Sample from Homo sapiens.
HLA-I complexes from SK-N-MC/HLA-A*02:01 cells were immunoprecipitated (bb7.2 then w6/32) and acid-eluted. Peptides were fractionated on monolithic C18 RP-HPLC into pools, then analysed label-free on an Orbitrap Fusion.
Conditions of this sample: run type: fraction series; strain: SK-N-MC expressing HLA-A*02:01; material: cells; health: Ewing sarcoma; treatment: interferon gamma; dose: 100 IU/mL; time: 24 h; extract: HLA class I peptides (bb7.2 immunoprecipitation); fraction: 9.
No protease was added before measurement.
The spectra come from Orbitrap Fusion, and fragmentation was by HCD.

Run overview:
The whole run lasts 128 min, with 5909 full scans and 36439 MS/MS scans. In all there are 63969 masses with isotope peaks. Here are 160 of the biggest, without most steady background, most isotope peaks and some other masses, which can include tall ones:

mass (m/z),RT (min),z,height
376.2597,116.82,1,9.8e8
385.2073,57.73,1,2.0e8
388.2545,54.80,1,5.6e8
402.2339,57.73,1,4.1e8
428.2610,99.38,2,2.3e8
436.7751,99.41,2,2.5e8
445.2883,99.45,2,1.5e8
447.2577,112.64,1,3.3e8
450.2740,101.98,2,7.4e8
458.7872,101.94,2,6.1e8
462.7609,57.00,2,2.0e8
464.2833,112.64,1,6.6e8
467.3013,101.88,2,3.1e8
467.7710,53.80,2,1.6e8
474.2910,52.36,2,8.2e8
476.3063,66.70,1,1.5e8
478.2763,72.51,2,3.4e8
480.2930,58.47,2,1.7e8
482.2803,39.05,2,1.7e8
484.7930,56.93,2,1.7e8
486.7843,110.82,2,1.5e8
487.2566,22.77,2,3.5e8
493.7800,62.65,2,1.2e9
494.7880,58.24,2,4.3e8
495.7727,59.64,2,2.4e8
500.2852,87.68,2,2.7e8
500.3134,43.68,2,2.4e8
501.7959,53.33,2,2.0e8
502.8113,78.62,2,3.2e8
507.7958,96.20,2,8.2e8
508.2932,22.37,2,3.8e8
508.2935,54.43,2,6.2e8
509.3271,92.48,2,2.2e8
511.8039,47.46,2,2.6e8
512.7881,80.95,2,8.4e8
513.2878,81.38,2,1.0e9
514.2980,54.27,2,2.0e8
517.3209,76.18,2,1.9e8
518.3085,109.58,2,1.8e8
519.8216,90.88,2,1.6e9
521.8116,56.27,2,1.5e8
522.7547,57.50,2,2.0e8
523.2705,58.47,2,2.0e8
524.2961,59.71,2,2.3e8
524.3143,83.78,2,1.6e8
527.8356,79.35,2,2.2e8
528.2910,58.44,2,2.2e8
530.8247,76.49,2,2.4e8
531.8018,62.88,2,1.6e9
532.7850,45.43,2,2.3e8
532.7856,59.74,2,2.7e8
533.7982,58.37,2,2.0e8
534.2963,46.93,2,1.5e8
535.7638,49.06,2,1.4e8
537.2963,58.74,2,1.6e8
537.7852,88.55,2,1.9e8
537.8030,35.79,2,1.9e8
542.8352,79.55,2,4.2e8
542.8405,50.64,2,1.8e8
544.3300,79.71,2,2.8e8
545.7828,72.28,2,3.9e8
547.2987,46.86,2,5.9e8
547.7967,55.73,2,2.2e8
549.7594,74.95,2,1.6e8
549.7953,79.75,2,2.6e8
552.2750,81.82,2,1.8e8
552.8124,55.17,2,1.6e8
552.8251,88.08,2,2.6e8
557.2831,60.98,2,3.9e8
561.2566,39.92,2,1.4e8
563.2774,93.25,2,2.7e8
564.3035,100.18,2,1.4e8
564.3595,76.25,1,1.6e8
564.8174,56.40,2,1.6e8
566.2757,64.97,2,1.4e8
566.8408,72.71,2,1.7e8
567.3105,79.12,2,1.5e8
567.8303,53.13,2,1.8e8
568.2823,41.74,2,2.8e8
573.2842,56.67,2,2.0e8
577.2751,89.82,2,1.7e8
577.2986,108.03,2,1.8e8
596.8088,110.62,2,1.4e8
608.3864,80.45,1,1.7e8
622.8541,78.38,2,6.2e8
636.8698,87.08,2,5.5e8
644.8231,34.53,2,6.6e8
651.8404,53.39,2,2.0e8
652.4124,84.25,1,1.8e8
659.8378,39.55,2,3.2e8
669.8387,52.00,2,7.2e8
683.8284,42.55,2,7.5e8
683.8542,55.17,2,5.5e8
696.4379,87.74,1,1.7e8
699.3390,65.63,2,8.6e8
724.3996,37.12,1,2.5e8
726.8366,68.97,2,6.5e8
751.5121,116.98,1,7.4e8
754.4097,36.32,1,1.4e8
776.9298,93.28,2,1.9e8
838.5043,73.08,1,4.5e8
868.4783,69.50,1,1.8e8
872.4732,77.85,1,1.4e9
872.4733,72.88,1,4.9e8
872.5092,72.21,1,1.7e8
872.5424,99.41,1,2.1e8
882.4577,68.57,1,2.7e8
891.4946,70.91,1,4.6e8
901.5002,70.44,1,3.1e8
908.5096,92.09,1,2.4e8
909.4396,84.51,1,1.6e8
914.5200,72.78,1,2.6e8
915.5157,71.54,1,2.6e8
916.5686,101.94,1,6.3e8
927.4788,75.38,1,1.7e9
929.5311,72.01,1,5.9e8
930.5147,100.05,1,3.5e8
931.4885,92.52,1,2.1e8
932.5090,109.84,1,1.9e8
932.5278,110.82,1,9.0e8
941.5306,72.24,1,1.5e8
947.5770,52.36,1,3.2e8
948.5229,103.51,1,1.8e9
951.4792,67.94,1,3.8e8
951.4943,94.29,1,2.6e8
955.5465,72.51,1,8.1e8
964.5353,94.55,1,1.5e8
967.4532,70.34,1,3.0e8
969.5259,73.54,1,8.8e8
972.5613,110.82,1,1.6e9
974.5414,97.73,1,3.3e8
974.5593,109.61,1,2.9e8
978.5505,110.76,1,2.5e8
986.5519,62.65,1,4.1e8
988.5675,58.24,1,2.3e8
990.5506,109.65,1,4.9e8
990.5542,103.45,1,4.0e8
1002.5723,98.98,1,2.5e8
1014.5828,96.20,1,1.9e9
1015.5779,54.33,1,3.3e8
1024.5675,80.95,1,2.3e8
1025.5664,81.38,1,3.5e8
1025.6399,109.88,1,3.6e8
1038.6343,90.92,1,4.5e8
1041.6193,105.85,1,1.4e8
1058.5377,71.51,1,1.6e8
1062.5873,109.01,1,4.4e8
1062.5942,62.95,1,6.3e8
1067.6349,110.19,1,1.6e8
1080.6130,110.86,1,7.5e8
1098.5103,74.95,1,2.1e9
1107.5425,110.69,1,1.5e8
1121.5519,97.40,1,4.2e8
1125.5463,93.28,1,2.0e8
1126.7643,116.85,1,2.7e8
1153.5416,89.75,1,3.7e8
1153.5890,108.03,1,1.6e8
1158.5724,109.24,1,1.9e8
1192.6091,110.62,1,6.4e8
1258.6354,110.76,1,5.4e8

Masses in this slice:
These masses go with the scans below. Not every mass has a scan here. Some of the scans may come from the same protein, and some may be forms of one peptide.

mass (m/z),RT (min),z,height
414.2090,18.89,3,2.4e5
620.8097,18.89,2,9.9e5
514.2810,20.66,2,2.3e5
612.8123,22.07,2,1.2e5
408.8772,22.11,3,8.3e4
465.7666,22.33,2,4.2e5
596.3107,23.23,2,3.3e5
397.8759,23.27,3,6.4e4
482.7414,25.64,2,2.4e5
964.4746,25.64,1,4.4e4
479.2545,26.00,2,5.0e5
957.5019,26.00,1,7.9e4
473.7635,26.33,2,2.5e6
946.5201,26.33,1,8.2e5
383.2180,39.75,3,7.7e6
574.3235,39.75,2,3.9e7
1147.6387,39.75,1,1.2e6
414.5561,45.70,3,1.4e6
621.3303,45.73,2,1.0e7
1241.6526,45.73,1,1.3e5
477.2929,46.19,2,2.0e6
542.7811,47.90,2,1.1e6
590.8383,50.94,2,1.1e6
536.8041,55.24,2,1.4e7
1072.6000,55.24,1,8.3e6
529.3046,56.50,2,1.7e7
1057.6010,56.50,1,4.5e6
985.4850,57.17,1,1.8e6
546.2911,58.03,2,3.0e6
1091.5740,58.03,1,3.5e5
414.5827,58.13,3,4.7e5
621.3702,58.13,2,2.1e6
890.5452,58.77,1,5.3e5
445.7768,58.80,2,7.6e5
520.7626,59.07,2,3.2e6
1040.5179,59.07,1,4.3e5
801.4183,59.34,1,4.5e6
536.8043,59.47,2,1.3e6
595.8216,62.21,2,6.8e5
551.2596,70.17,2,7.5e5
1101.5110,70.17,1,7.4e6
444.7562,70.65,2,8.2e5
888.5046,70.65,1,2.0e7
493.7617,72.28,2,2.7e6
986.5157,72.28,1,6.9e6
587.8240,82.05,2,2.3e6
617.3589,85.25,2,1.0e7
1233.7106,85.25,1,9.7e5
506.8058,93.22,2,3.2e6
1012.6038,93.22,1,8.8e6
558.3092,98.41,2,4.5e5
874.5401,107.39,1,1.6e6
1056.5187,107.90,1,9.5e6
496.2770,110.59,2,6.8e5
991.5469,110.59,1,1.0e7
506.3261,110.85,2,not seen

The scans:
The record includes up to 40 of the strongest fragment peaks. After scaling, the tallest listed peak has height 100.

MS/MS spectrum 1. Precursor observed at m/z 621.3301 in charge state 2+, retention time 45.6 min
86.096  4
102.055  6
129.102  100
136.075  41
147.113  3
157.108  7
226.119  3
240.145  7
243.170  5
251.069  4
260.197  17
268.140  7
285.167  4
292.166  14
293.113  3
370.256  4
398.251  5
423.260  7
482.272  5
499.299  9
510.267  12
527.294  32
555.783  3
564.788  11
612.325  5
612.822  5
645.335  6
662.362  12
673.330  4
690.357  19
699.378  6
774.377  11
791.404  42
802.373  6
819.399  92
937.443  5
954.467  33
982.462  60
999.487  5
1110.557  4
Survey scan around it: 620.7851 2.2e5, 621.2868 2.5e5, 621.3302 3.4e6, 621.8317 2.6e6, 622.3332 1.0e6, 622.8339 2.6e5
Top candidate: RQIEYEYKL
Estimated probability: 0.99
Source protein: Lamin-B1 (LMNB1, P20700)
Marked peaks: 260.20 y2; 423.26 y3; 285.17 b2; 398.25 b3; 527.29 b4; 690.36 b5; 819.40 b6; 982.46 b7; 1110.56 b8; 555.78 b8++; 243.17 y2-NH3; 268.14 b2-NH3; 510.27 b4-NH3; 673.33 b5-NH3; 802.37 b6-NH3; 370.26 a3; 499.30 a4; 662.36 a5; 791.40 a6; 954.47 a7; 612.33 prec-H2O++; 612.82 prec-NH3++; 292.17 int(YK); 293.11 int(EY); 86.10 imm. L/I; 102.06 imm. E; 136.08 imm. Y

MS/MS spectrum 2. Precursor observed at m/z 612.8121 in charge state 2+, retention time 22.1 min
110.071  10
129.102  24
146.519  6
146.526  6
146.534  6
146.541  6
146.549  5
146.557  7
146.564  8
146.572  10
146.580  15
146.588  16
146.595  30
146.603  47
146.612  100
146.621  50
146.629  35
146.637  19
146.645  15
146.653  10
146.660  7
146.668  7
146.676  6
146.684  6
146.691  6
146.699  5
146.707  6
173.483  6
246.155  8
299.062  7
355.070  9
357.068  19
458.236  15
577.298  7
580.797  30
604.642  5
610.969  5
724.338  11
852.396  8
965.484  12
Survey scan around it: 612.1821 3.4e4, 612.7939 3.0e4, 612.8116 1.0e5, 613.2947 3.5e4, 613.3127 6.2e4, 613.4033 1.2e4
Top candidate: KMLQHEPDRA
Estimated probability: 0.90
Source protein: Protein pelota homolog (PELO, Q9BRX2)
Marked peaks: 246.16 y2; 458.24 y4; 724.34 y6; 852.40 y7; 965.48 y8; 110.07 imm. H

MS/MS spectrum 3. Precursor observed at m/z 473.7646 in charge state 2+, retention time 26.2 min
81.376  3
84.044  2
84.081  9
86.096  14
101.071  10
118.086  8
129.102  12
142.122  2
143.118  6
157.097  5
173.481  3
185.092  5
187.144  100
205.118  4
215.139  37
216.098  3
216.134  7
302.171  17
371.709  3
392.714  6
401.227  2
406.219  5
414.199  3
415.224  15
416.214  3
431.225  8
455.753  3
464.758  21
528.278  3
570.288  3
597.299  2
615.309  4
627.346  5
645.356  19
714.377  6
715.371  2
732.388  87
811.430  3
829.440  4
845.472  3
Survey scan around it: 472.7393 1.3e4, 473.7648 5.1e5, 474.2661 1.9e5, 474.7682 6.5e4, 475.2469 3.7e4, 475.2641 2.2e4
Top candidate: TLSKTNPSV
Estimated probability: 0.99
Source protein: Gem-associated protein 4 (GEMIN4, P57678)
Marked peaks: 118.09 y1; 205.12 y2; 416.21 y4; 732.39 y7; 845.47 y8; 215.14 b2; 302.17 b3; 645.36 b6; 371.71 b7++; 829.44 b8; 415.22 b8++; 714.38 y7-H2O; 627.35 b6-H2O; 811.43 b8-H2O; 406.22 b8-H2O++; 187.14 a2; 464.76 prec-H2O++; 157.10 int(PS-CO); 185.09 int(PS); 216.10 int(TN); 216.13 int(SK); 431.23 int(SKTN); 84.08 imm. K-NH3; 86.10 imm. L/I

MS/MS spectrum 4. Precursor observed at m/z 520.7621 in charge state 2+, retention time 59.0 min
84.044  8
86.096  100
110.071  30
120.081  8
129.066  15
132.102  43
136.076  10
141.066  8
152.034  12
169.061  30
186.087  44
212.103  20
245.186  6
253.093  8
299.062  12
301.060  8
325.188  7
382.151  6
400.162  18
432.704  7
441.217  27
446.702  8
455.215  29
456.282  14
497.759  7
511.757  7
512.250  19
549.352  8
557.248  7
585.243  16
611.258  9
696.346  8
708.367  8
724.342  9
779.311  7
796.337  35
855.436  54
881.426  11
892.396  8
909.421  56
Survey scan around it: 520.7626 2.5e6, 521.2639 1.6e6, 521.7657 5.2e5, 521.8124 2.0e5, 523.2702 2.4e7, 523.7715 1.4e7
Top candidate: GQFDHPNII
Estimated probability: 0.99
Source protein: Ephrin type-A receptor 3 (EPHA3, P29320) (or a close relative)
Marked peaks: 132.10 y1; 245.19 y2; 456.28 y4; 708.37 y6; 855.44 y7; 186.09 b2; 585.24 b5; 796.34 b7; 909.42 b8; 455.22 b8++; 169.06 b2-NH3; 779.31 b7-NH3; 892.40 b8-NH3; 446.70 b8-NH3++; 557.25 a5; 881.43 a8; 511.76 prec-H2O++; 512.25 prec-NH3++; 212.10 int(PN); 253.09 int(DH); 325.19 int(PNI); 400.16 int(FDH); 84.04 imm. Q-NH3; 86.10 imm. L/I; 110.07 imm. H; 120.08 imm. F

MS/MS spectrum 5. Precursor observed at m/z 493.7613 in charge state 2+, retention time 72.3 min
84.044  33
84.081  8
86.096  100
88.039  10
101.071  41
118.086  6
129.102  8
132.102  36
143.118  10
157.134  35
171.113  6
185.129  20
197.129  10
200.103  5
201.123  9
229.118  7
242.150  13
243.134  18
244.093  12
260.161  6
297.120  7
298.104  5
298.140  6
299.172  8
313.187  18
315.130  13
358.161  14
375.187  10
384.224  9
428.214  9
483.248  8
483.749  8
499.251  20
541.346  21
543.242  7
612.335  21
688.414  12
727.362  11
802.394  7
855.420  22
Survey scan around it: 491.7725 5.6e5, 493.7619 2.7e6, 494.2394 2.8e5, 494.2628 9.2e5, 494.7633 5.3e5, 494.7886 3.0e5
Top candidate: ALQADIDQL
Estimated probability: 0.99
Source protein: Dynactin subunit 1 (DCTN1, Q14203)
Marked peaks: 132.10 y1; 260.16 y2; 375.19 y3; 802.39 y7; 185.13 b2; 313.19 b3; 384.22 b4; 499.25 b5; 612.34 b6; 727.36 b7; 855.42 b8; 242.15 y2-H2O; 243.13 y2-NH3; 358.16 y3-NH3; 157.13 a2; 200.10 int(QA); 201.12 int(DI-CO); 229.12 int(DI); 244.09 int(DQ); 315.13 int(QAD); 428.21 int(LQAD); 84.04 imm. Q-NH3; 86.10 imm. L/I; 88.04 imm. D; 101.07 imm. Q

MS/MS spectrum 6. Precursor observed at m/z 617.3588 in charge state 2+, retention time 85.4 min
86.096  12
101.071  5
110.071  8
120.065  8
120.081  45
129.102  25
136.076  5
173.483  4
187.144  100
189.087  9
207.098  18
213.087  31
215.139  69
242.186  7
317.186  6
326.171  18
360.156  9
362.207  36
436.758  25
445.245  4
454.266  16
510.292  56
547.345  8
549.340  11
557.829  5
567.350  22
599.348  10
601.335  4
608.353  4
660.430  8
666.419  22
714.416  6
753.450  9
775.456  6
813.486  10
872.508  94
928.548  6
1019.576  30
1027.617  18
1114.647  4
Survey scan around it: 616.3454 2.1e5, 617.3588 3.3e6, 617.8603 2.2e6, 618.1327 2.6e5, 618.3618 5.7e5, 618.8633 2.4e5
Top candidate: TLFPDIKIVST
Estimated probability: 0.99
Source protein: Calsyntenin-2 (CLSTN2, Q9H4D0)
Marked peaks: 120.07 y1; 207.10 y2; 547.35 y5; 660.43 y6; 775.46 y7; 872.51 y8; 436.76 y8++; 1019.58 y9; 510.29 y9++; 215.14 b2; 362.21 b3; 928.55 b8; 1027.62 b9; 1114.65 b10; 557.83 b10++; 189.09 y2-H2O; 187.14 a2; 608.35 prec-H2O++; 213.09 int(PD); 242.19 int(IK); 326.17 int(PDI); 360.16 int(FPD); 454.27 int(PDIK); 567.35 int(PDIKI); 666.42 int(PDIKIV); 86.10 imm. L/I; 120.08 imm. F

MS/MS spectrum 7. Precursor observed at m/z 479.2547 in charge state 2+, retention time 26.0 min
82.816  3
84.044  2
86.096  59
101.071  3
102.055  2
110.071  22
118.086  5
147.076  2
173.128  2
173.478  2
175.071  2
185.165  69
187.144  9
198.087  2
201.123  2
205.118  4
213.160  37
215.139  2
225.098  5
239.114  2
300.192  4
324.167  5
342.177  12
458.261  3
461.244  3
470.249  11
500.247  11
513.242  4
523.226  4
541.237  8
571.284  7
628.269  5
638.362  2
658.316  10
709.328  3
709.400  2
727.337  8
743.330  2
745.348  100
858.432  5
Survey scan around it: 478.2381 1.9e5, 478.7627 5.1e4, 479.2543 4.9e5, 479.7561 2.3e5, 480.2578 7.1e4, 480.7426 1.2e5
Top candidate: VISSAGTHSV
Estimated probability: 0.99
Source protein: Zinc finger protein 143 (ZNF143, P52747)
Marked peaks: 118.09 y1; 205.12 y2; 342.18 y3; 500.25 y5; 571.28 y6; 658.32 y7; 745.35 y8; 858.43 y9; 213.16 b2; 300.19 b3; 458.26 b5; 324.17 y3-H2O; 727.34 y8-H2O; 185.17 a2; 470.25 prec-H2O++; 147.08 int(SS-CO); 173.13 int(IS-CO); 175.07 int(SS); 201.12 int(IS); 225.10 int(HS); 239.11 int(TH); 86.10 imm. L/I; 110.07 imm. H

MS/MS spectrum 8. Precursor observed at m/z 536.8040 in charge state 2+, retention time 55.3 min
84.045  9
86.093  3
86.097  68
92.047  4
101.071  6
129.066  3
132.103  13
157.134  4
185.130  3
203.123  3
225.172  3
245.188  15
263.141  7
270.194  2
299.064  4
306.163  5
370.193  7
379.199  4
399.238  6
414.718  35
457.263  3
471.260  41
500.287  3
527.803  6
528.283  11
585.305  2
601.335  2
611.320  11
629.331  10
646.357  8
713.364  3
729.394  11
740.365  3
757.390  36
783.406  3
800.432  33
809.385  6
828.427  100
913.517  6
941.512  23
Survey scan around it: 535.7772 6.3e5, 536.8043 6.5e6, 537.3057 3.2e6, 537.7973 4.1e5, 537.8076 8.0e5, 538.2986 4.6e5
Top candidate: RLEETQALL
Estimated probability: 0.99
Source protein: Dynactin subunit 1 (DCTN1, Q14203)
Marked peaks: 132.10 y1; 245.19 y2; 270.19 b2; 399.24 b3; 528.28 b4; 629.33 b5; 757.39 b6; 379.20 b6++; 828.43 b7; 414.72 b7++; 941.51 b8; 471.26 b8++; 611.32 b5-H2O; 306.16 b5-H2O++; 740.37 b6-NH3; 370.19 b6-H2O++; 500.29 a4; 601.34 a5; 729.39 a6; 800.43 a7; 913.52 a8; 527.80 prec-H2O++; 157.13 int(AL-CO); 185.13 int(AL); 84.05 imm. E-H2O; 86.10 imm. L/I; 101.07 imm. Q

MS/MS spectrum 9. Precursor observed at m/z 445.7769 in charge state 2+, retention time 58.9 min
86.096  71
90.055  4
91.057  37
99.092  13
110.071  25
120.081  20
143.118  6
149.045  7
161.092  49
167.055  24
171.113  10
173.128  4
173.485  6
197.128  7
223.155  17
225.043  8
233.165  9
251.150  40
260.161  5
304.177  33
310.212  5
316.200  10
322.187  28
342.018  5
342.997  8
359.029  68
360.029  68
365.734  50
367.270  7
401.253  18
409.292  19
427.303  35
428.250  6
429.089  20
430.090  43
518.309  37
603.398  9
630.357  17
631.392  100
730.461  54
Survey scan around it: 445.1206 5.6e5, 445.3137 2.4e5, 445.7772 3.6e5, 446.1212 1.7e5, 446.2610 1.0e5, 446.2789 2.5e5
Top candidate: HLAPVLVAA
Estimated probability: 0.99
Source protein: Condensin complex subunit 1 (NCAPD2, Q15021)
Marked peaks: 90.06 y1; 161.09 y2; 260.16 y3; 251.15 b2; 322.19 b3; 518.31 b5; 631.39 b6; 316.20 b6++; 730.46 b7; 365.73 b7++; 401.25 b8++; 304.18 b3-H2O; 223.16 a2; 603.40 a6; 143.12 int(VA-CO); 171.11 int(VA); 197.13 int(PV); 310.21 int(PVL); 86.10 imm. L/I; 110.07 imm. H

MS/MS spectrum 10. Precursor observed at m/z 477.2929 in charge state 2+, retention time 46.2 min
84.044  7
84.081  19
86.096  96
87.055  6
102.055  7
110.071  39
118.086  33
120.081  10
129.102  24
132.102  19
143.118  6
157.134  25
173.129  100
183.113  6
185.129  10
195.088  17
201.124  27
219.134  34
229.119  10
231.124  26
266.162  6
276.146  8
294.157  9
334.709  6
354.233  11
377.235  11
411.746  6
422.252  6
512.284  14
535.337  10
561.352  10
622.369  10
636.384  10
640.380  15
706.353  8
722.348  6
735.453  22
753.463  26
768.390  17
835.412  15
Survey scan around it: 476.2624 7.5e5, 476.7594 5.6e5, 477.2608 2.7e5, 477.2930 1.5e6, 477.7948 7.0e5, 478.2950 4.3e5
Top candidate: SLLKHGVSL
Estimated probability: 0.99
Source protein: Inhibitor of Bruton tyrosine kinase (IBTK, Q9P2D0)
Marked peaks: 132.10 y1; 219.13 y2; 512.28 y5; 640.38 y6; 753.46 y7; 377.24 y7++; 201.12 b2; 636.38 b6; 735.45 b7; 411.75 b8++; 622.37 y6-H2O; 183.11 b2-H2O; 561.35 b5-H2O; 173.13 a2; 195.09 int(HG); 266.16 int(KH); 294.16 int(HGV); 422.25 int(KHGV); 84.08 imm. K-NH3; 86.10 imm. L/I; 110.07 imm. H

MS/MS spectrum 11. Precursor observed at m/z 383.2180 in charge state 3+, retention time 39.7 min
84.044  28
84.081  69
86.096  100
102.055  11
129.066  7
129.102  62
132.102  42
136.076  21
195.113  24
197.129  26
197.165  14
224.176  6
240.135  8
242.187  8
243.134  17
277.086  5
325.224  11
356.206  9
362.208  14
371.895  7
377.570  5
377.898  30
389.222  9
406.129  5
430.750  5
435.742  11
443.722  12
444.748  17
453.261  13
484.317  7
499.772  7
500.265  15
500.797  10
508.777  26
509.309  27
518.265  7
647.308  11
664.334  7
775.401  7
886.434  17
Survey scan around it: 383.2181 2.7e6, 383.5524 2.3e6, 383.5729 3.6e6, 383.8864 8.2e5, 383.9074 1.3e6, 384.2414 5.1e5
Top candidate: KIM(ox)EEKIQI
Estimated probability: 0.98
Source protein: E3 ubiquitin-protein ligase XIAP (XIAP, P98170)
Marked peaks: 132.10 y1; 242.19 b2; 389.22 b3; 195.11 b3++; 518.27 b4; 647.31 b5; 775.40 b6; 444.75 b7++; 508.78 b8++; 243.13 y2-NH3; 484.32 y4-NH3; 224.18 b2-H2O; 325.22 b3-CH4SO; 435.74 b7-H2O++; 499.77 b8-H2O++; 500.27 b8-NH3++; 277.09 int(M(ox)E); 406.13 int(M(ox)EE); 84.04 imm. E-H2O; 84.08 imm. K-NH3; 86.10 imm. L/I; 102.06 imm. E

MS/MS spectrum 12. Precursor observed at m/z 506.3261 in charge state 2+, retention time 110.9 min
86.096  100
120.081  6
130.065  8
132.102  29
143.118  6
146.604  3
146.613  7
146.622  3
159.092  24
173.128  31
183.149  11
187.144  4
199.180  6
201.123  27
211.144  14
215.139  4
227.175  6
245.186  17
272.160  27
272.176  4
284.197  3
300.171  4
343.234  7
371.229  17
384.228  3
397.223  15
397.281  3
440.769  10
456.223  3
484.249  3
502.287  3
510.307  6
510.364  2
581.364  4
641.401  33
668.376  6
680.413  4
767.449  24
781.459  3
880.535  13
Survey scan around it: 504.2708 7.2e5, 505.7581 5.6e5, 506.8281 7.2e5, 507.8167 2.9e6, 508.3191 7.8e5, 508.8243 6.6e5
Top candidate: LLAVLQEIL
Estimated probability: 0.45
Other possibilities: ILLGIQELL (prob. 0.40)
The evidence is split between these peptides.
Marked peaks (top candidate): 132.10 y1; 245.19 y2; 502.29 y4; 227.18 b2; 397.28 b4; 510.36 b5; 199.18 a2; 284.20 int(LAV); 86.10 imm. L/I

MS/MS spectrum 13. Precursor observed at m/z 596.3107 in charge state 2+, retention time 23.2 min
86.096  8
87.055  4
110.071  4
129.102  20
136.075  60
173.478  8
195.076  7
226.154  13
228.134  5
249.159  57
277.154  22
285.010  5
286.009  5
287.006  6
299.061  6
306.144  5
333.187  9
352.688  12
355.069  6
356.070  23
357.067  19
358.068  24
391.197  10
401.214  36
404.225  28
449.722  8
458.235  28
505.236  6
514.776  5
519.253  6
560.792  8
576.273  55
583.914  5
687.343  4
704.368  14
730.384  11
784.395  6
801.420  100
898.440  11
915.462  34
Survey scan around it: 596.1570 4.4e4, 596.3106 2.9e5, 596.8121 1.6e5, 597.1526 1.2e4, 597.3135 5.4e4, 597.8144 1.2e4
Top candidate: YLNPKGDSARA
Estimated probability: 0.99
Source protein: Condensin complex subunit 1 (NCAPD2, Q15021)
Marked peaks: 404.23 y4; 519.25 y5; 576.27 y6; 704.37 y7; 352.69 y7++; 801.42 y8; 401.21 y8++; 915.46 y9; 458.24 y9++; 514.78 y10++; 277.15 b2; 391.20 b3; 687.34 y7-NH3; 784.40 y8-NH3; 898.44 y9-NH3; 449.72 y9-NH3++; 249.16 a2; 226.15 int(PK); 228.13 int(LN); 86.10 imm. L/I; 87.06 imm. N; 136.08 imm. Y

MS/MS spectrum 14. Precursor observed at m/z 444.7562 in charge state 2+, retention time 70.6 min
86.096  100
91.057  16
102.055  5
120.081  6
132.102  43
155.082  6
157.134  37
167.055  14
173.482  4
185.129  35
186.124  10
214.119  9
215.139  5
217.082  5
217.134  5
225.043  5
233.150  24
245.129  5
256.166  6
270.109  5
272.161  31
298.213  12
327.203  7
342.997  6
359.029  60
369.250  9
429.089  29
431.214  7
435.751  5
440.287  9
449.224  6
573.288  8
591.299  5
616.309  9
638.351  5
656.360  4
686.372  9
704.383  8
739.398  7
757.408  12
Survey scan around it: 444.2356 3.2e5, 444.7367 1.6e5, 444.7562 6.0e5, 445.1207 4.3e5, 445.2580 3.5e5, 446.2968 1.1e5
Top candidate: ALIAASETL
Estimated probability: 0.99
Source protein: Structural maintenance of chromosomes protein 4 (SMC4, Q9NTJ3)
Marked peaks: 132.10 y1; 233.15 y2; 449.22 y4; 591.30 y6; 704.38 y7; 185.13 b2; 298.21 b3; 369.25 b4; 440.29 b5; 656.36 b7; 757.41 b8; 215.14 y2-H2O; 431.21 y4-H2O; 573.29 y6-H2O; 686.37 y7-H2O; 638.35 b7-H2O; 739.40 b8-H2O; 157.13 a2; 435.75 prec-H2O++; 217.08 int(SE); 256.17 int(IAA); 86.10 imm. L/I; 102.06 imm. E

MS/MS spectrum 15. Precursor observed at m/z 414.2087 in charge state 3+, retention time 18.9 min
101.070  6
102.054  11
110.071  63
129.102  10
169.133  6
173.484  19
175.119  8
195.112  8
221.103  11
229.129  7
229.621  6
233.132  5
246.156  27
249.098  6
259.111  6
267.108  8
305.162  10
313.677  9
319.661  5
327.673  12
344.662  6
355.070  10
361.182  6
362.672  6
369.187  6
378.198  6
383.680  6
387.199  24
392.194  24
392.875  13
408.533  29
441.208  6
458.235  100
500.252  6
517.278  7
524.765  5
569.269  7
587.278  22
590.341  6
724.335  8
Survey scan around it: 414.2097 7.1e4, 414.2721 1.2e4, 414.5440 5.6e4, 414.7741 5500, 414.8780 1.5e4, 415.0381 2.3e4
Relative to scan 2, this peptide measures about 15.99 Da heavier. Shared peaks include scan 2's y2, y4 and y6.
Top candidate: KM(ox)LQHEPDRA
Estimated probability: 0.99
Source protein: Protein pelota homolog (PELO, Q9BRX2)
Marked peaks: 246.16 y2; 361.18 y3; 458.24 y4; 229.62 y4++; 587.28 y5; 724.34 y6; 362.67 y6++; 195.11 b3++; 517.28 b4; 327.67 b5++; 392.19 b6++; 229.13 y2-NH3; 441.21 y4-NH3; 569.27 y5-H2O; 259.11 b2-NH3; 500.25 b4-NH3; 590.34 b5-CH4SO; 383.68 b6-NH3++; 392.88 prec-CH4SO+++; 408.53 prec-NH3+++; 249.10 int(HE-H2O); 267.11 int(HE); 369.19 int(PDR); 101.07 imm. Q; 102.05 imm. E; 110.07 imm. H

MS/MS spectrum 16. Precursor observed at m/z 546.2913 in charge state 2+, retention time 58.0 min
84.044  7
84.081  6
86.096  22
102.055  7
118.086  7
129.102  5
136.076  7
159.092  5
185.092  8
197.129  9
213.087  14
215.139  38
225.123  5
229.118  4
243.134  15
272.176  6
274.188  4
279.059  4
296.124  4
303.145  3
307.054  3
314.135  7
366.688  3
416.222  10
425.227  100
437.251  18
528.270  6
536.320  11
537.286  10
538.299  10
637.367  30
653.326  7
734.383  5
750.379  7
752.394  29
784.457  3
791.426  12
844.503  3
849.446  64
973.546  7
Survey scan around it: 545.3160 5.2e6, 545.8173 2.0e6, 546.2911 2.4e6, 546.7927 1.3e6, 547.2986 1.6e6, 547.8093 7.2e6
Top candidate: ELPDTVYRV
Estimated probability: 0.99
Source protein: E3 ubiquitin-protein ligase HUWE1 (HUWE1, Q7Z6Z7)
Marked peaks: 118.09 y1; 274.19 y2; 437.25 y3; 536.32 y4; 637.37 y5; 752.39 y6; 849.45 y7; 425.23 y7++; 243.13 b2; 734.38 y6-H2O; 416.22 y7-H2O++; 225.12 b2-H2O; 102.06 a1; 215.14 a2; 537.29 prec-H2O++; 185.09 int(PD-CO); 213.09 int(PD); 296.12 int(PDT-H2O); 314.14 int(PDT); 84.04 imm. E-H2O; 86.10 imm. L/I; 136.08 imm. Y

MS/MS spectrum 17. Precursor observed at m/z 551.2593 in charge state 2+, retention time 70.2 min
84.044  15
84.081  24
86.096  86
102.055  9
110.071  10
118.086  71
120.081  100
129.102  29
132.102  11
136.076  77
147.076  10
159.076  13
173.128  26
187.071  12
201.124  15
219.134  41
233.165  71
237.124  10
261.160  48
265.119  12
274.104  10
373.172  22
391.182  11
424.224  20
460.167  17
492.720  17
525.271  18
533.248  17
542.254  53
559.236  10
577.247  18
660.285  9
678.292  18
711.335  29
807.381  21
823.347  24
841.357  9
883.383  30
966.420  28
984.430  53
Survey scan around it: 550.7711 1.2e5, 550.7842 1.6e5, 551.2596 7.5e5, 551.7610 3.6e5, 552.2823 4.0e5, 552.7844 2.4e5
Top candidate: FLYTGEGDTV
Estimated probability: 0.99
Source protein: E3 ubiquitin-protein ligase XIAP (XIAP, P98170)
Marked peaks: 118.09 y1; 219.13 y2; 391.18 y4; 577.25 y6; 678.29 y7; 841.36 y8; 261.16 b2; 424.22 b3; 525.27 b4; 711.34 b6; 883.38 b8; 984.43 b9; 201.12 y2-H2O; 373.17 y4-H2O; 559.24 y6-H2O; 660.29 y7-H2O; 823.35 y8-H2O; 966.42 b9-H2O; 233.17 a2; 542.25 prec-H2O++; 159.08 int(TG); 187.07 int(GE); 237.12 int(YT-CO); 265.12 int(YT); 274.10 int(GDT); 84.04 imm. E-H2O; 86.10 imm. L/I; 102.06 imm. E; 120.08 imm. F; 136.08 imm. Y

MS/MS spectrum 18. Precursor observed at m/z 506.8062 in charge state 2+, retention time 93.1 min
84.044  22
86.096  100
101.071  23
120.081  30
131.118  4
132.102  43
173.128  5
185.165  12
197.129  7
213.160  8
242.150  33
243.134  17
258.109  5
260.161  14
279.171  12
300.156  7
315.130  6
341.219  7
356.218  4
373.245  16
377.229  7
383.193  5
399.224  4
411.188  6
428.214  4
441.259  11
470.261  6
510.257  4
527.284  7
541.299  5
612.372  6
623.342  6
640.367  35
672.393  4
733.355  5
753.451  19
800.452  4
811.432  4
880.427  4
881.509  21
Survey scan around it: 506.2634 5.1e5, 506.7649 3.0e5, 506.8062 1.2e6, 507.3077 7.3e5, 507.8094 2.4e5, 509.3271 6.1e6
Top candidate: VLQEGLLQL
Estimated probability: 0.98
Source protein: E3 ubiquitin-protein ligase HUWE1 (HUWE1, Q7Z6Z7)
Marked peaks: 132.10 y1; 260.16 y2; 373.25 y3; 672.39 y6; 800.45 y7; 213.16 b2; 341.22 b3; 470.26 b4; 527.28 b5; 640.37 b6; 753.45 b7; 881.51 b8; 242.15 y2-H2O; 243.13 y2-NH3; 356.22 y3-NH3; 510.26 b5-NH3; 623.34 b6-NH3; 185.17 a2; 612.37 a6; 258.11 int(QE); 300.16 int(EGL); 315.13 int(QEG); 428.21 int(LQEG); 84.04 imm. E-H2O; 86.10 imm. L/I; 101.07 imm. Q

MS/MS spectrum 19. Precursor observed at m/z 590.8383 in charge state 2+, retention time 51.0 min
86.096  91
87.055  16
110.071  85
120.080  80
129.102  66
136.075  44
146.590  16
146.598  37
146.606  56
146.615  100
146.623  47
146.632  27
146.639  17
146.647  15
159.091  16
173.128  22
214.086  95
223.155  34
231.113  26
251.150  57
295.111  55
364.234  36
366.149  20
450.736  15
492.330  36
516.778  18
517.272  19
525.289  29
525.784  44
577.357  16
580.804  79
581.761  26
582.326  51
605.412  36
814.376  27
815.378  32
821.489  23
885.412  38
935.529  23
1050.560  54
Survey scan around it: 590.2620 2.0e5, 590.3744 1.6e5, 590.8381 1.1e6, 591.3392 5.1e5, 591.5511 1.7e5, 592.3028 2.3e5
Top candidate: KLLHITDNNL
Estimated probability: 0.99
Source protein: Tubulin-specific chaperone cofactor E-like protein (TBCEL, Q5QJ74)
Marked peaks: 492.33 b4; 605.41 b5; 821.49 b7; 935.53 b8; 525.29 b9++; 516.78 b9-NH3++; 582.33 prec-NH3++; 364.23 int(LLH); 86.10 imm. L/I; 87.06 imm. N; 110.07 imm. H

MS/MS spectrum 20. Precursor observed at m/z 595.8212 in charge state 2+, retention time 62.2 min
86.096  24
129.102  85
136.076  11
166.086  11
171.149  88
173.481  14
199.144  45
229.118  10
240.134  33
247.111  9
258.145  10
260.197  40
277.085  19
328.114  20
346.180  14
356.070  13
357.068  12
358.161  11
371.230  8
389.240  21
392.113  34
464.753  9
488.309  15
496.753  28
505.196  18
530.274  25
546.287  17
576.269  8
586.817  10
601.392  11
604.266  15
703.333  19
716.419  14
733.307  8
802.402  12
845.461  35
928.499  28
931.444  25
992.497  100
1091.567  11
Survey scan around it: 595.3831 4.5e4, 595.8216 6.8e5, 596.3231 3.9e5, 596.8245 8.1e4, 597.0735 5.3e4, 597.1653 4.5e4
Top candidate: VVM(ox)EDLVEKL
Estimated probability: 0.99
Source protein: Intraflagellar transport protein 57 homolog (IFT57, Q9NWB7)
Marked peaks: 260.20 y2; 389.24 y3; 488.31 y4; 601.39 y5; 716.42 y6; 845.46 y7; 992.50 y8; 496.75 y8++; 1091.57 y9; 546.29 y9++; 199.14 b2; 346.18 b3; 703.33 b6; 802.40 b7; 931.44 b8; 530.27 b9++; 371.23 y3-H2O; 928.50 y8-CH4SO; 464.75 y8-CH4SO++; 171.15 a2; 586.82 prec-H2O++; 229.12 int(DL); 240.13 int(EK-H2O); 247.11 int(VM(ox)); 258.15 int(EK); 277.09 int(M(ox)E); 358.16 int(EDL); 392.11 int(M(ox)ED); 505.20 int(M(ox)EDL); 86.10 imm. L/I

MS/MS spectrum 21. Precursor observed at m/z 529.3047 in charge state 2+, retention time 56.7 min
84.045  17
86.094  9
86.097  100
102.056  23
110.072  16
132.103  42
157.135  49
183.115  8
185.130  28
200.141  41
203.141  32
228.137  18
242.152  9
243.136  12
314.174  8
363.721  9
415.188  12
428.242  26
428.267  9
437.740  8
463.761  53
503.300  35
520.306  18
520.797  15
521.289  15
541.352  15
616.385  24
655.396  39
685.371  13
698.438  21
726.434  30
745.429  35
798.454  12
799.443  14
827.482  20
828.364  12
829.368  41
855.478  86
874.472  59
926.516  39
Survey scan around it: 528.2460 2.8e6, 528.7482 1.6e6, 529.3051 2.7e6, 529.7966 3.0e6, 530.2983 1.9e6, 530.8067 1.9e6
Top candidate: RLASLNAEAL
Estimated probability: 0.99
Source protein: Bromo adjacent homology domain-containing 1 protein (BAHD1, Q8TBE0)
Marked peaks: 132.10 y1; 203.14 y2; 428.27 b4; 541.35 b5; 655.40 b6; 726.43 b7; 363.72 b7++; 855.48 b8; 428.24 b8++; 926.52 b9; 463.76 b9++; 314.17 y3-H2O; 698.44 a7; 827.48 a8; 520.31 prec-H2O++; 520.80 prec-NH3++; 200.14 int(LN-CO); 228.14 int(LN); 84.05 imm. E-H2O; 86.10 imm. L/I; 102.06 imm. E
Probable second peptide in the scan: ALEELSRQL, charge 2, m/z 529.80; its peaks: 185.13 b2; 503.30 y4; 616.39 y5; 745.43 y6; 799.44 b7; 874.47 y7

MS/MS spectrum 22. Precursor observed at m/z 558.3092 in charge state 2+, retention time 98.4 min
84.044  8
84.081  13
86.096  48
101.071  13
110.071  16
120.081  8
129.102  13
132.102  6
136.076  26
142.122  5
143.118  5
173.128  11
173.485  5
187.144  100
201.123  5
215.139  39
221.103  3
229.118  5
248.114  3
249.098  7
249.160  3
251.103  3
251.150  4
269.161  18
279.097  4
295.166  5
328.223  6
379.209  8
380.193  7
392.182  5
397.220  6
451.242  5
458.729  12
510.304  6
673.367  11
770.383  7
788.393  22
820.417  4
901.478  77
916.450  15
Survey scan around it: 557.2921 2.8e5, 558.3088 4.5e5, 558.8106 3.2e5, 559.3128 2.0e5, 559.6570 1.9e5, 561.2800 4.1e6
Top candidate: TILDYIQHL
Estimated probability: 0.99
Source protein: N-alpha-acetyltransferase 60 (NAA60, Q9H7X0)
Marked peaks: 132.10 y1; 269.16 y2; 397.22 y3; 510.30 y4; 673.37 y5; 788.39 y6; 901.48 y7; 451.24 y7++; 215.14 b2; 328.22 b3; 251.15 y2-H2O; 379.21 y3-H2O; 380.19 y3-NH3; 770.38 y6-H2O; 187.14 a2; 201.12 int(LD-CO); 229.12 int(LD); 251.10 int(DY-CO); 279.10 int(DY); 392.18 int(LDY); 84.04 imm. Q-NH3; 86.10 imm. L/I; 101.07 imm. Q; 110.07 imm. H; 136.08 imm. Y

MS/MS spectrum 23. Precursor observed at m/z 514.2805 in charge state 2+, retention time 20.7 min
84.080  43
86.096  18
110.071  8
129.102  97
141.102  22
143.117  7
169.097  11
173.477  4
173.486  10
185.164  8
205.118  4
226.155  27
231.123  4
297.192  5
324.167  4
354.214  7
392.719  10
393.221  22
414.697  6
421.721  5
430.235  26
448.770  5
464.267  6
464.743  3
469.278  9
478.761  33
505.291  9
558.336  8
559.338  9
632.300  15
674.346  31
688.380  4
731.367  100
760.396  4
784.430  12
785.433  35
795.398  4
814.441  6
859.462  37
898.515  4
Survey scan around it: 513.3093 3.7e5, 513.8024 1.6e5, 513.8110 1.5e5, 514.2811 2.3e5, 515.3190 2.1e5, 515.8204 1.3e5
Top candidate: APKGPSRESV
Estimated probability: 0.95
Source protein: Epithelial-stromal interaction protein 1 (EPSTI1, Q96J88)
Marked peaks: 205.12 y2; 674.35 y6; 731.37 y7; 859.46 y8; 430.24 y8++; 478.76 y9++; 169.10 b2; 297.19 b3; 354.21 b4; 421.72 y8-NH3++; 141.10 a2; 226.16 int(PK); 84.08 imm. K-NH3

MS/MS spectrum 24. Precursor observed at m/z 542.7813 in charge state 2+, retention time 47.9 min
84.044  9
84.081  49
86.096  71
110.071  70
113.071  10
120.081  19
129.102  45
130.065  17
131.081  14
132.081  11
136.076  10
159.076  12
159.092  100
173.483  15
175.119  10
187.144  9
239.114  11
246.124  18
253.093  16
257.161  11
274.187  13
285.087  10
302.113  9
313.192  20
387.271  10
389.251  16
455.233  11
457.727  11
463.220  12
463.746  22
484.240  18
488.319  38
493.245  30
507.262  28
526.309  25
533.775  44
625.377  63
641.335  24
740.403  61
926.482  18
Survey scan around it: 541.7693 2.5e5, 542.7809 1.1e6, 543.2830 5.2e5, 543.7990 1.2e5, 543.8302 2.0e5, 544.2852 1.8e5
Top candidate: ASWDHTIRV
Estimated probability: 0.99
Source protein: Ribosome biogenesis protein WDR12 (WDR12, Q9GZL7)
Marked peaks: 274.19 y2; 387.27 y3; 488.32 y4; 625.38 y5; 313.19 y5++; 740.40 y6; 926.48 y7; 463.75 y7++; 507.26 y8++; 159.08 b2; 484.24 b8++; 257.16 y2-NH3; 455.23 y7-NH3++; 131.08 a2; 533.78 prec-H2O++; 239.11 int(HT); 253.09 int(DH); 302.11 int(WD); 86.10 imm. L/I; 110.07 imm. H; 159.09 imm. W

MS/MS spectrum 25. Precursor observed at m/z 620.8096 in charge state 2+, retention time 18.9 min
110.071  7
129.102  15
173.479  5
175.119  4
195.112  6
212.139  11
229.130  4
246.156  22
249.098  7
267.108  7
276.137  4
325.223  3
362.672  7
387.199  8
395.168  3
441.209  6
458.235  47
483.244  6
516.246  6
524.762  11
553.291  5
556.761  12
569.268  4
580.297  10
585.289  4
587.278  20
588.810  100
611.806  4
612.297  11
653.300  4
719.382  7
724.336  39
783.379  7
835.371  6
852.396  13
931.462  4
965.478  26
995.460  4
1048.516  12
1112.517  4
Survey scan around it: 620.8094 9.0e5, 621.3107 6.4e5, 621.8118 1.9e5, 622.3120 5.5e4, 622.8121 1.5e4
The same neutral mass as scan 15, at another charge and at about the same time. Recurring here: scan 15's y2, y4, y5, y6 and y6++.
Top candidate: KM(ox)LQHEPDRA
Estimated probability: 0.99
Source protein: Protein pelota homolog (PELO, Q9BRX2)
Marked peaks: 246.16 y2; 458.24 y4; 587.28 y5; 724.34 y6; 362.67 y6++; 852.40 y7; 965.48 y8; 483.24 y8++; 1112.52 y9; 556.76 y9++; 276.14 b2; 783.38 b6; 995.46 b8; 229.13 y2-NH3; 441.21 y4-NH3; 569.27 y5-H2O; 835.37 y7-NH3; 1048.52 y9-CH4SO; 524.76 y9-CH4SO++; 212.14 b2-CH4SO; 325.22 b3-CH4SO; 719.38 b6-CH4SO; 931.46 b8-CH4SO; 588.81 prec-CH4SO++; 611.81 prec-H2O++; 612.30 prec-NH3++; 249.10 int(HE-H2O); 267.11 int(HE); 395.17 int(QHE); 110.07 imm. H

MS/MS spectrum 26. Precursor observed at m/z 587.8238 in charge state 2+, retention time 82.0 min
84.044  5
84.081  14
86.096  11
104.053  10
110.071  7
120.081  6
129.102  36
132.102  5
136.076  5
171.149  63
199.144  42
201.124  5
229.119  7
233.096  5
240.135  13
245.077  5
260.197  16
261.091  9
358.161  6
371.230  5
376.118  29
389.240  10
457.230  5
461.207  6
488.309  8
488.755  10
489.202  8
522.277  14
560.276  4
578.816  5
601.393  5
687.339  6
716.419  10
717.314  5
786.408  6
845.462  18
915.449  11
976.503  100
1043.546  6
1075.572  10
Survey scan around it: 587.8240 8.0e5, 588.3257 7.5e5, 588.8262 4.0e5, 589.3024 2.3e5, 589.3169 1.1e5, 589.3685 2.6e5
Relative to scan 20, the neutral mass is about 15.99 Da lighter. Recurring here: that scan's b2, y2, y3, y4, y5, y6 and y7. Shifted by that mass, divided by the ion's charge: that scan's b6 to 687.34, b7 to 786.41, b8 to 915.45, b9++ to 522.28, y8 to 976.50.
Top candidate: VVMEDLVEKL
Estimated probability: 0.99
Source protein: Intraflagellar transport protein 57 homolog (IFT57, Q9NWB7)
Marked peaks: 132.10 y1; 260.20 y2; 389.24 y3; 488.31 y4; 601.39 y5; 716.42 y6; 845.46 y7; 976.50 y8; 488.76 y8++; 1075.57 y9; 199.14 b2; 687.34 b6; 786.41 b7; 915.45 b8; 1043.55 b9; 522.28 b9++; 371.23 y3-H2O; 171.15 a2; 578.82 prec-H2O++; 201.12 int(DL-CO); 229.12 int(DL); 233.10 int(ME-CO); 245.08 int(ED); 261.09 int(ME); 358.16 int(EDL); 376.12 int(MED); 457.23 int(EDLV); 489.20 int(MEDL); 84.04 imm. E-H2O; 84.08 imm. K-NH3; 86.10 imm. L/I; 104.05 imm. M

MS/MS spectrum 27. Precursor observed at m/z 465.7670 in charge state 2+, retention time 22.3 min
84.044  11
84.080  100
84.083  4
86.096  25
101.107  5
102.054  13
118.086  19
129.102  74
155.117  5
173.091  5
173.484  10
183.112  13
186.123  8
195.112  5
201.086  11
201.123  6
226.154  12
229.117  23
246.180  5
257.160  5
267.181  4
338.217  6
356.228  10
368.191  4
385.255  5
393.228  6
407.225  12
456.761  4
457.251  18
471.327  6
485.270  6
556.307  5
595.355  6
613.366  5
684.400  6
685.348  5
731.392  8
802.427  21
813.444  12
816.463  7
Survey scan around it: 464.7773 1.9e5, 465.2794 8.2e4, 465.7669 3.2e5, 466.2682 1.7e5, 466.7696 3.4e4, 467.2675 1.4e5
Top candidate: KAGKVEAEV
Estimated probability: 0.99
Source protein: Structural maintenance of chromosomes protein 4 (SMC4, Q9NTJ3)
Marked peaks: 118.09 y1; 731.39 y7; 802.43 y8; 257.16 b3; 385.26 b4; 613.37 b6; 684.40 b7; 813.44 b8; 407.23 b8++; 229.12 y2-H2O; 183.11 b2-NH3; 595.36 b6-H2O; 101.11 a1; 456.76 prec-H2O++; 457.25 prec-NH3++; 356.23 int(AGKV); 84.04 imm. E-H2O; 84.08 imm. K-NH3; 102.05 imm. E

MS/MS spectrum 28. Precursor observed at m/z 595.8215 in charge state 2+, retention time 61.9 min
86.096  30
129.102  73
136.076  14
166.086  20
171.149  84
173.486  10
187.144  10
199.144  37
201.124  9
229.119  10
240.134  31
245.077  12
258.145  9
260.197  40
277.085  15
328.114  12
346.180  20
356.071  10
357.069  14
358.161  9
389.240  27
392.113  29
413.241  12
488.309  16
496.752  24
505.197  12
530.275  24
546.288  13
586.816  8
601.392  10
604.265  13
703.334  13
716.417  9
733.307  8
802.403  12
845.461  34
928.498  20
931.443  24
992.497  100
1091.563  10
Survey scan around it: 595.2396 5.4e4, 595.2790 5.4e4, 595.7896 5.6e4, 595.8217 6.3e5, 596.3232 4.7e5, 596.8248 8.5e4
Same precursor as scan 20 and at about the same time. The peaks in common include scan 20's y4, y5, y6, y7, y8, y8++, y9 and y9++.
Top candidate: VVM(ox)EDLVEKL
Estimated probability: 0.99
Source protein: Intraflagellar transport protein 57 homolog (IFT57, Q9NWB7)
Marked peaks: 260.20 y2; 389.24 y3; 488.31 y4; 601.39 y5; 716.42 y6; 845.46 y7; 992.50 y8; 496.75 y8++; 1091.56 y9; 546.29 y9++; 199.14 b2; 346.18 b3; 703.33 b6; 802.40 b7; 931.44 b8; 530.28 b9++; 928.50 y8-CH4SO; 171.15 a2; 586.82 prec-H2O++; 201.12 int(DL-CO); 229.12 int(DL); 240.13 int(EK-H2O); 245.08 int(ED); 258.15 int(EK); 277.09 int(M(ox)E); 358.16 int(EDL); 392.11 int(M(ox)ED); 505.20 int(M(ox)EDL); 86.10 imm. L/I

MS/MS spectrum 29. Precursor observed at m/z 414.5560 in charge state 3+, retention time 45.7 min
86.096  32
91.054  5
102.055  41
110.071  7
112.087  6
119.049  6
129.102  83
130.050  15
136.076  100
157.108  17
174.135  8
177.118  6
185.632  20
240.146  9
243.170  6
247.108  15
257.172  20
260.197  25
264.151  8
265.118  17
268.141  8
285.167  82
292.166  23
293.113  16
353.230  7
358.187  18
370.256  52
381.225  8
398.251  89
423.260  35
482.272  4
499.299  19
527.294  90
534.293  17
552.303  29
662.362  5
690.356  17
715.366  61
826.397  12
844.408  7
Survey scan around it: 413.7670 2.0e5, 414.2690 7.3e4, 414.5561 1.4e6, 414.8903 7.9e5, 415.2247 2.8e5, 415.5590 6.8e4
Same neutral mass as scan 1, in a different charge state and at about the same time. Shared peaks include scan 1's b2, b3, b4, b5, y2 and y3.
Top candidate: RQIEYEYKL
Estimated probability: 0.99
Source protein: Lamin-B1 (LMNB1, P20700)
Marked peaks: 260.20 y2; 423.26 y3; 552.30 y4; 715.37 y5; 358.19 y5++; 844.41 y6; 285.17 b2; 398.25 b3; 527.29 b4; 264.15 b4++; 690.36 b5; 243.17 y2-NH3; 534.29 y4-H2O; 826.40 y6-H2O; 268.14 b2-NH3; 381.23 b3-NH3; 257.17 a2; 370.26 a3; 499.30 a4; 662.36 a5; 265.12 int(EY-CO); 292.17 int(YK); 293.11 int(EY); 86.10 imm. L/I; 102.06 imm. E; 112.09 imm. R-NH3; 136.08 imm. Y

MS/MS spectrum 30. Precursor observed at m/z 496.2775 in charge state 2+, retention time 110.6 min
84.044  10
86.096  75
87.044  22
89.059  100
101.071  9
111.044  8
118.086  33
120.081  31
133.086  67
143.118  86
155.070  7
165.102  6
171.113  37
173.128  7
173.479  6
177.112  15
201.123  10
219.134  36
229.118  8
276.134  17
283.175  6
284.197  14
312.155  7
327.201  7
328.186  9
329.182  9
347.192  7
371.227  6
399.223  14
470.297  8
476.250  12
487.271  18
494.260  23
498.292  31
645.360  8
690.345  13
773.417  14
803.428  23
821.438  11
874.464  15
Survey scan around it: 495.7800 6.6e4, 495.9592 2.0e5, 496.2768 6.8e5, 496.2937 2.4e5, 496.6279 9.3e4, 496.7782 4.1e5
Top candidate: GILDVFQTV
Estimated probability: 0.99
Source protein: Receptor-type tyrosine-protein phosphatase alpha (PTPRA, P18433)
Marked peaks: 118.09 y1; 219.13 y2; 347.19 y3; 494.26 y4; 821.44 y7; 171.11 b2; 284.20 b3; 399.22 b4; 498.29 b5; 645.36 b6; 773.42 b7; 874.46 b8; 201.12 y2-H2O; 329.18 y3-H2O; 476.25 y4-H2O; 690.35 y6-H2O; 803.43 y7-H2O; 143.12 a2; 371.23 a4; 470.30 a5; 487.27 prec-H2O++; 229.12 int(LD); 276.13 int(FQ); 328.19 int(LDV); 84.04 imm. Q-NH3; 86.10 imm. L/I; 101.07 imm. Q; 120.08 imm. F

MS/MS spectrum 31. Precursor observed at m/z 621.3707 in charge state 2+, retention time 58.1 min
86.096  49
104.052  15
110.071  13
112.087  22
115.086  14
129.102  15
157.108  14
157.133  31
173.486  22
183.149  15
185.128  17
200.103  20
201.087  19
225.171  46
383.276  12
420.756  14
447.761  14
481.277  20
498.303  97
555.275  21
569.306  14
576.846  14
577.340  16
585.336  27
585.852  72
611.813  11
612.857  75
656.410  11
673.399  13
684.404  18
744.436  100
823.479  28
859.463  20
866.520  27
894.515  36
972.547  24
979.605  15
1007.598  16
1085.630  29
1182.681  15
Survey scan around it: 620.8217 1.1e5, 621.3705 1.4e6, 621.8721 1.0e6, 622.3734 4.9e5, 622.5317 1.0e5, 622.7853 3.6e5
Top candidate: RLLDSVRAIQA
Estimated probability: 0.99
Source protein: Gem-associated protein 4 (GEMIN4, P57678)
Marked peaks: 744.44 y7; 859.46 y8; 972.55 y9; 1085.63 y10; 383.28 b3; 498.30 b4; 585.34 b5; 684.40 b6; 420.76 b7++; 576.85 b10++; 200.10 y2-H2O; 201.09 y2-NH3; 481.28 b4-NH3; 823.48 b7-NH3; 894.52 b8-NH3; 447.76 b8-NH3++; 1007.60 b9-NH3; 656.41 a6; 612.86 prec-NH3++; 157.13 int(AI-CO); 185.13 int(AI); 86.10 imm. L/I; 112.09 imm. R-NH3

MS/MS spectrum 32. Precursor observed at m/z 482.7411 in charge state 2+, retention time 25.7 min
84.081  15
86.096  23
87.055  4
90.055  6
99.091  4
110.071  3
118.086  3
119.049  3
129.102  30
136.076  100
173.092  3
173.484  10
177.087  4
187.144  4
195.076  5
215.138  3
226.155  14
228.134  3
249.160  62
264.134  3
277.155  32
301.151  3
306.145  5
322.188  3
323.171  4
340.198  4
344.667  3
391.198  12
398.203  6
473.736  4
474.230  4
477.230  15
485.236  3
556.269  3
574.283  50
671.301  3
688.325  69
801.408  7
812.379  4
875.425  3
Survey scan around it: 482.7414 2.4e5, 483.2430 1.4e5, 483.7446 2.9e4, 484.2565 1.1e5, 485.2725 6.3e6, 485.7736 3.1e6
Relative to scan 13, this peptide measures about 227.14 Da lighter. Recurring here: scan 13's b2 and b3. Shifted by that mass, divided by the ion's charge: scan 13's y4 to 177.09 (y2 here), y7 to 477.23 (y5 here), y8 to 574.28 (y6 here), y9 to 688.33 (y7 here), y9++ to 344.67 (y7++ here).
Top candidate: YLNPKGDSA
Estimated probability: 0.99
Source protein: Condensin complex subunit 1 (NCAPD2, Q15021)
Marked peaks: 90.06 y1; 177.09 y2; 477.23 y5; 574.28 y6; 688.33 y7; 344.67 y7++; 801.41 y8; 277.16 b2; 391.20 b3; 875.43 b8; 556.27 y6-H2O; 671.30 y7-NH3; 249.16 a2; 473.74 prec-H2O++; 474.23 prec-NH3++; 226.16 int(PK); 228.13 int(LN); 301.15 int(KGD); 340.20 int(NPK); 398.20 int(PKGD); 485.24 int(PKGDS); 84.08 imm. K-NH3; 86.10 imm. L/I; 87.06 imm. N; 136.08 imm. Y

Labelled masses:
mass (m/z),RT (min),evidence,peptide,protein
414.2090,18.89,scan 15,KM(ox)LQHEPDRA,PELO
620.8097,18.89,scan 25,KM(ox)LQHEPDRA,PELO
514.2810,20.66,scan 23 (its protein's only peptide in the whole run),APKGPSRESV,EPSTI1 (rests on one peptide)
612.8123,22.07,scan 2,KMLQHEPDRA,PELO
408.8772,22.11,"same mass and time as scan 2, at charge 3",KMLQHEPDRA,PELO
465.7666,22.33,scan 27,KAGKVEAEV,SMC4
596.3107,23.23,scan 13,YLNPKGDSARA,NCAPD2
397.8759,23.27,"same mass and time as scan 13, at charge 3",YLNPKGDSARA,NCAPD2
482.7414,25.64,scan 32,YLNPKGDSA,NCAPD2
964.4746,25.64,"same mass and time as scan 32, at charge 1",YLNPKGDSA,NCAPD2
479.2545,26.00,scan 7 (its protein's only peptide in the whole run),VISSAGTHSV,ZNF143 (rests on one peptide)
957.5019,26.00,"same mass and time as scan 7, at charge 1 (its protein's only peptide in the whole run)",VISSAGTHSV,ZNF143 (rests on one peptide)
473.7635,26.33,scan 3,TLSKTNPSV,GEMIN4
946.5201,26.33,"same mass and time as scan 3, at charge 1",TLSKTNPSV,GEMIN4
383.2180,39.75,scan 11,KIM(ox)EEKIQI,XIAP
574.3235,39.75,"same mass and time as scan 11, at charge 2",KIM(ox)EEKIQI,XIAP
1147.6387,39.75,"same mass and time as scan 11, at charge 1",KIM(ox)EEKIQI,XIAP
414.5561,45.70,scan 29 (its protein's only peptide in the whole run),RQIEYEYKL,LMNB1 (rests on one peptide)
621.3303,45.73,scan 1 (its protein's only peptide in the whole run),RQIEYEYKL,LMNB1 (rests on one peptide)
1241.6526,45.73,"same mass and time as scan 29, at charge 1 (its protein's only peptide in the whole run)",RQIEYEYKL,LMNB1 (rests on one peptide)
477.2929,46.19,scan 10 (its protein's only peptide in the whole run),SLLKHGVSL,IBTK (rests on one peptide)
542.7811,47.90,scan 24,ASWDHTIRV,WDR12
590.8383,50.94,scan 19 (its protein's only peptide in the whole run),KLLHITDNNL,TBCEL (rests on one peptide)
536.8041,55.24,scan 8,RLEETQALL,DCTN1
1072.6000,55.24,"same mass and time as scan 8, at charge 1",RLEETQALL,DCTN1
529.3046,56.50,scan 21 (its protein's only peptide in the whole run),RLASLNAEAL,BAHD1 (rests on one peptide)
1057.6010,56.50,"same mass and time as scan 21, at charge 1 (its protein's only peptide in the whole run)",RLASLNAEAL,BAHD1 (rests on one peptide)
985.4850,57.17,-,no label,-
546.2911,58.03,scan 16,ELPDTVYRV,HUWE1
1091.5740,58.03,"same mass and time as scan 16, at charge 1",ELPDTVYRV,HUWE1
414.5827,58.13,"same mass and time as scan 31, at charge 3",RLLDSVRAIQA,GEMIN4
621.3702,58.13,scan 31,RLLDSVRAIQA,GEMIN4
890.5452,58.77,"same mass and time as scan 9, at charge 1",HLAPVLVAA,NCAPD2
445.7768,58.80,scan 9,HLAPVLVAA,NCAPD2
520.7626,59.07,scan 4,GQFDHPNII,EPHA3 (or a close relative)
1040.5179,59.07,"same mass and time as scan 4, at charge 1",GQFDHPNII,EPHA3 (or a close relative)
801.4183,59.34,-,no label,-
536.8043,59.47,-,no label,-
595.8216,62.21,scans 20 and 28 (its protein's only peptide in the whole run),VVM(ox)EDLVEKL,IFT57 (rests on one peptide)
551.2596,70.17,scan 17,FLYTGEGDTV,XIAP
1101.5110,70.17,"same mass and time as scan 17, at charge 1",FLYTGEGDTV,XIAP
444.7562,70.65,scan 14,ALIAASETL,SMC4
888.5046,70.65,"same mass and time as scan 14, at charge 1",ALIAASETL,SMC4
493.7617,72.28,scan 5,ALQADIDQL,DCTN1
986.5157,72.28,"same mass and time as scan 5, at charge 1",ALQADIDQL,DCTN1
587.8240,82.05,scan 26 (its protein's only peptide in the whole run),VVMEDLVEKL,IFT57 (rests on one peptide)
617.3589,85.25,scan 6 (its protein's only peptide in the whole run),TLFPDIKIVST,CLSTN2 (rests on one peptide)
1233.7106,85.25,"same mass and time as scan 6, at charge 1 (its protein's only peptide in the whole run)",TLFPDIKIVST,CLSTN2 (rests on one peptide)
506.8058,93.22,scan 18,VLQEGLLQL,HUWE1
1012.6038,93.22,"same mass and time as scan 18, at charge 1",VLQEGLLQL,HUWE1
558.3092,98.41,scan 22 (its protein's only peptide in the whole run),TILDYIQHL,NAA60 (rests on one peptide)
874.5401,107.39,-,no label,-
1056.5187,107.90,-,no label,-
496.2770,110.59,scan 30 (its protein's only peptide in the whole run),GILDVFQTV,PTPRA (rests on one peptide)
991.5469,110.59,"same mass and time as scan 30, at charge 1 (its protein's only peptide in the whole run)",GILDVFQTV,PTPRA (rests on one peptide)
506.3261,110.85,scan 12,LLAVLQEIL (only a guess),-

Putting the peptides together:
- Scans 3 and 31: 2 peptides of Gem-associated protein 4 (GEMIN4, P57678). These scans cover residues 949-959 and 1014-1022 of its 1058 residues.
- Scans 5 and 8: 2 peptides of Dynactin subunit 1 (DCTN1, Q14203). These scans cover residues 997-1005 and 1018-1026 of its 1278 residues.
- Scans 9, 13 and 32: 3 peptides of Condensin complex subunit 1 (NCAPD2, Q15021). These scans cover residues 253-261 and 701-711 of its 1401 residues.
- Scans 11 and 17: 2 peptides of E3 ubiquitin-protein ligase XIAP (XIAP, P98170). These scans cover residues 52-61 and 391-399 of its 497 residues.
- Scans 14 and 27: 2 peptides of Structural maintenance of chromosomes protein 4 (SMC4, Q9NTJ3). These scans cover residues 526-534 and 876-884 of its 1288 residues.
- Scans 16 and 18: 2 peptides of E3 ubiquitin-protein ligase HUWE1 (HUWE1, Q7Z6Z7). These scans cover residues 840-848 and 1453-1461 of its 4374 residues.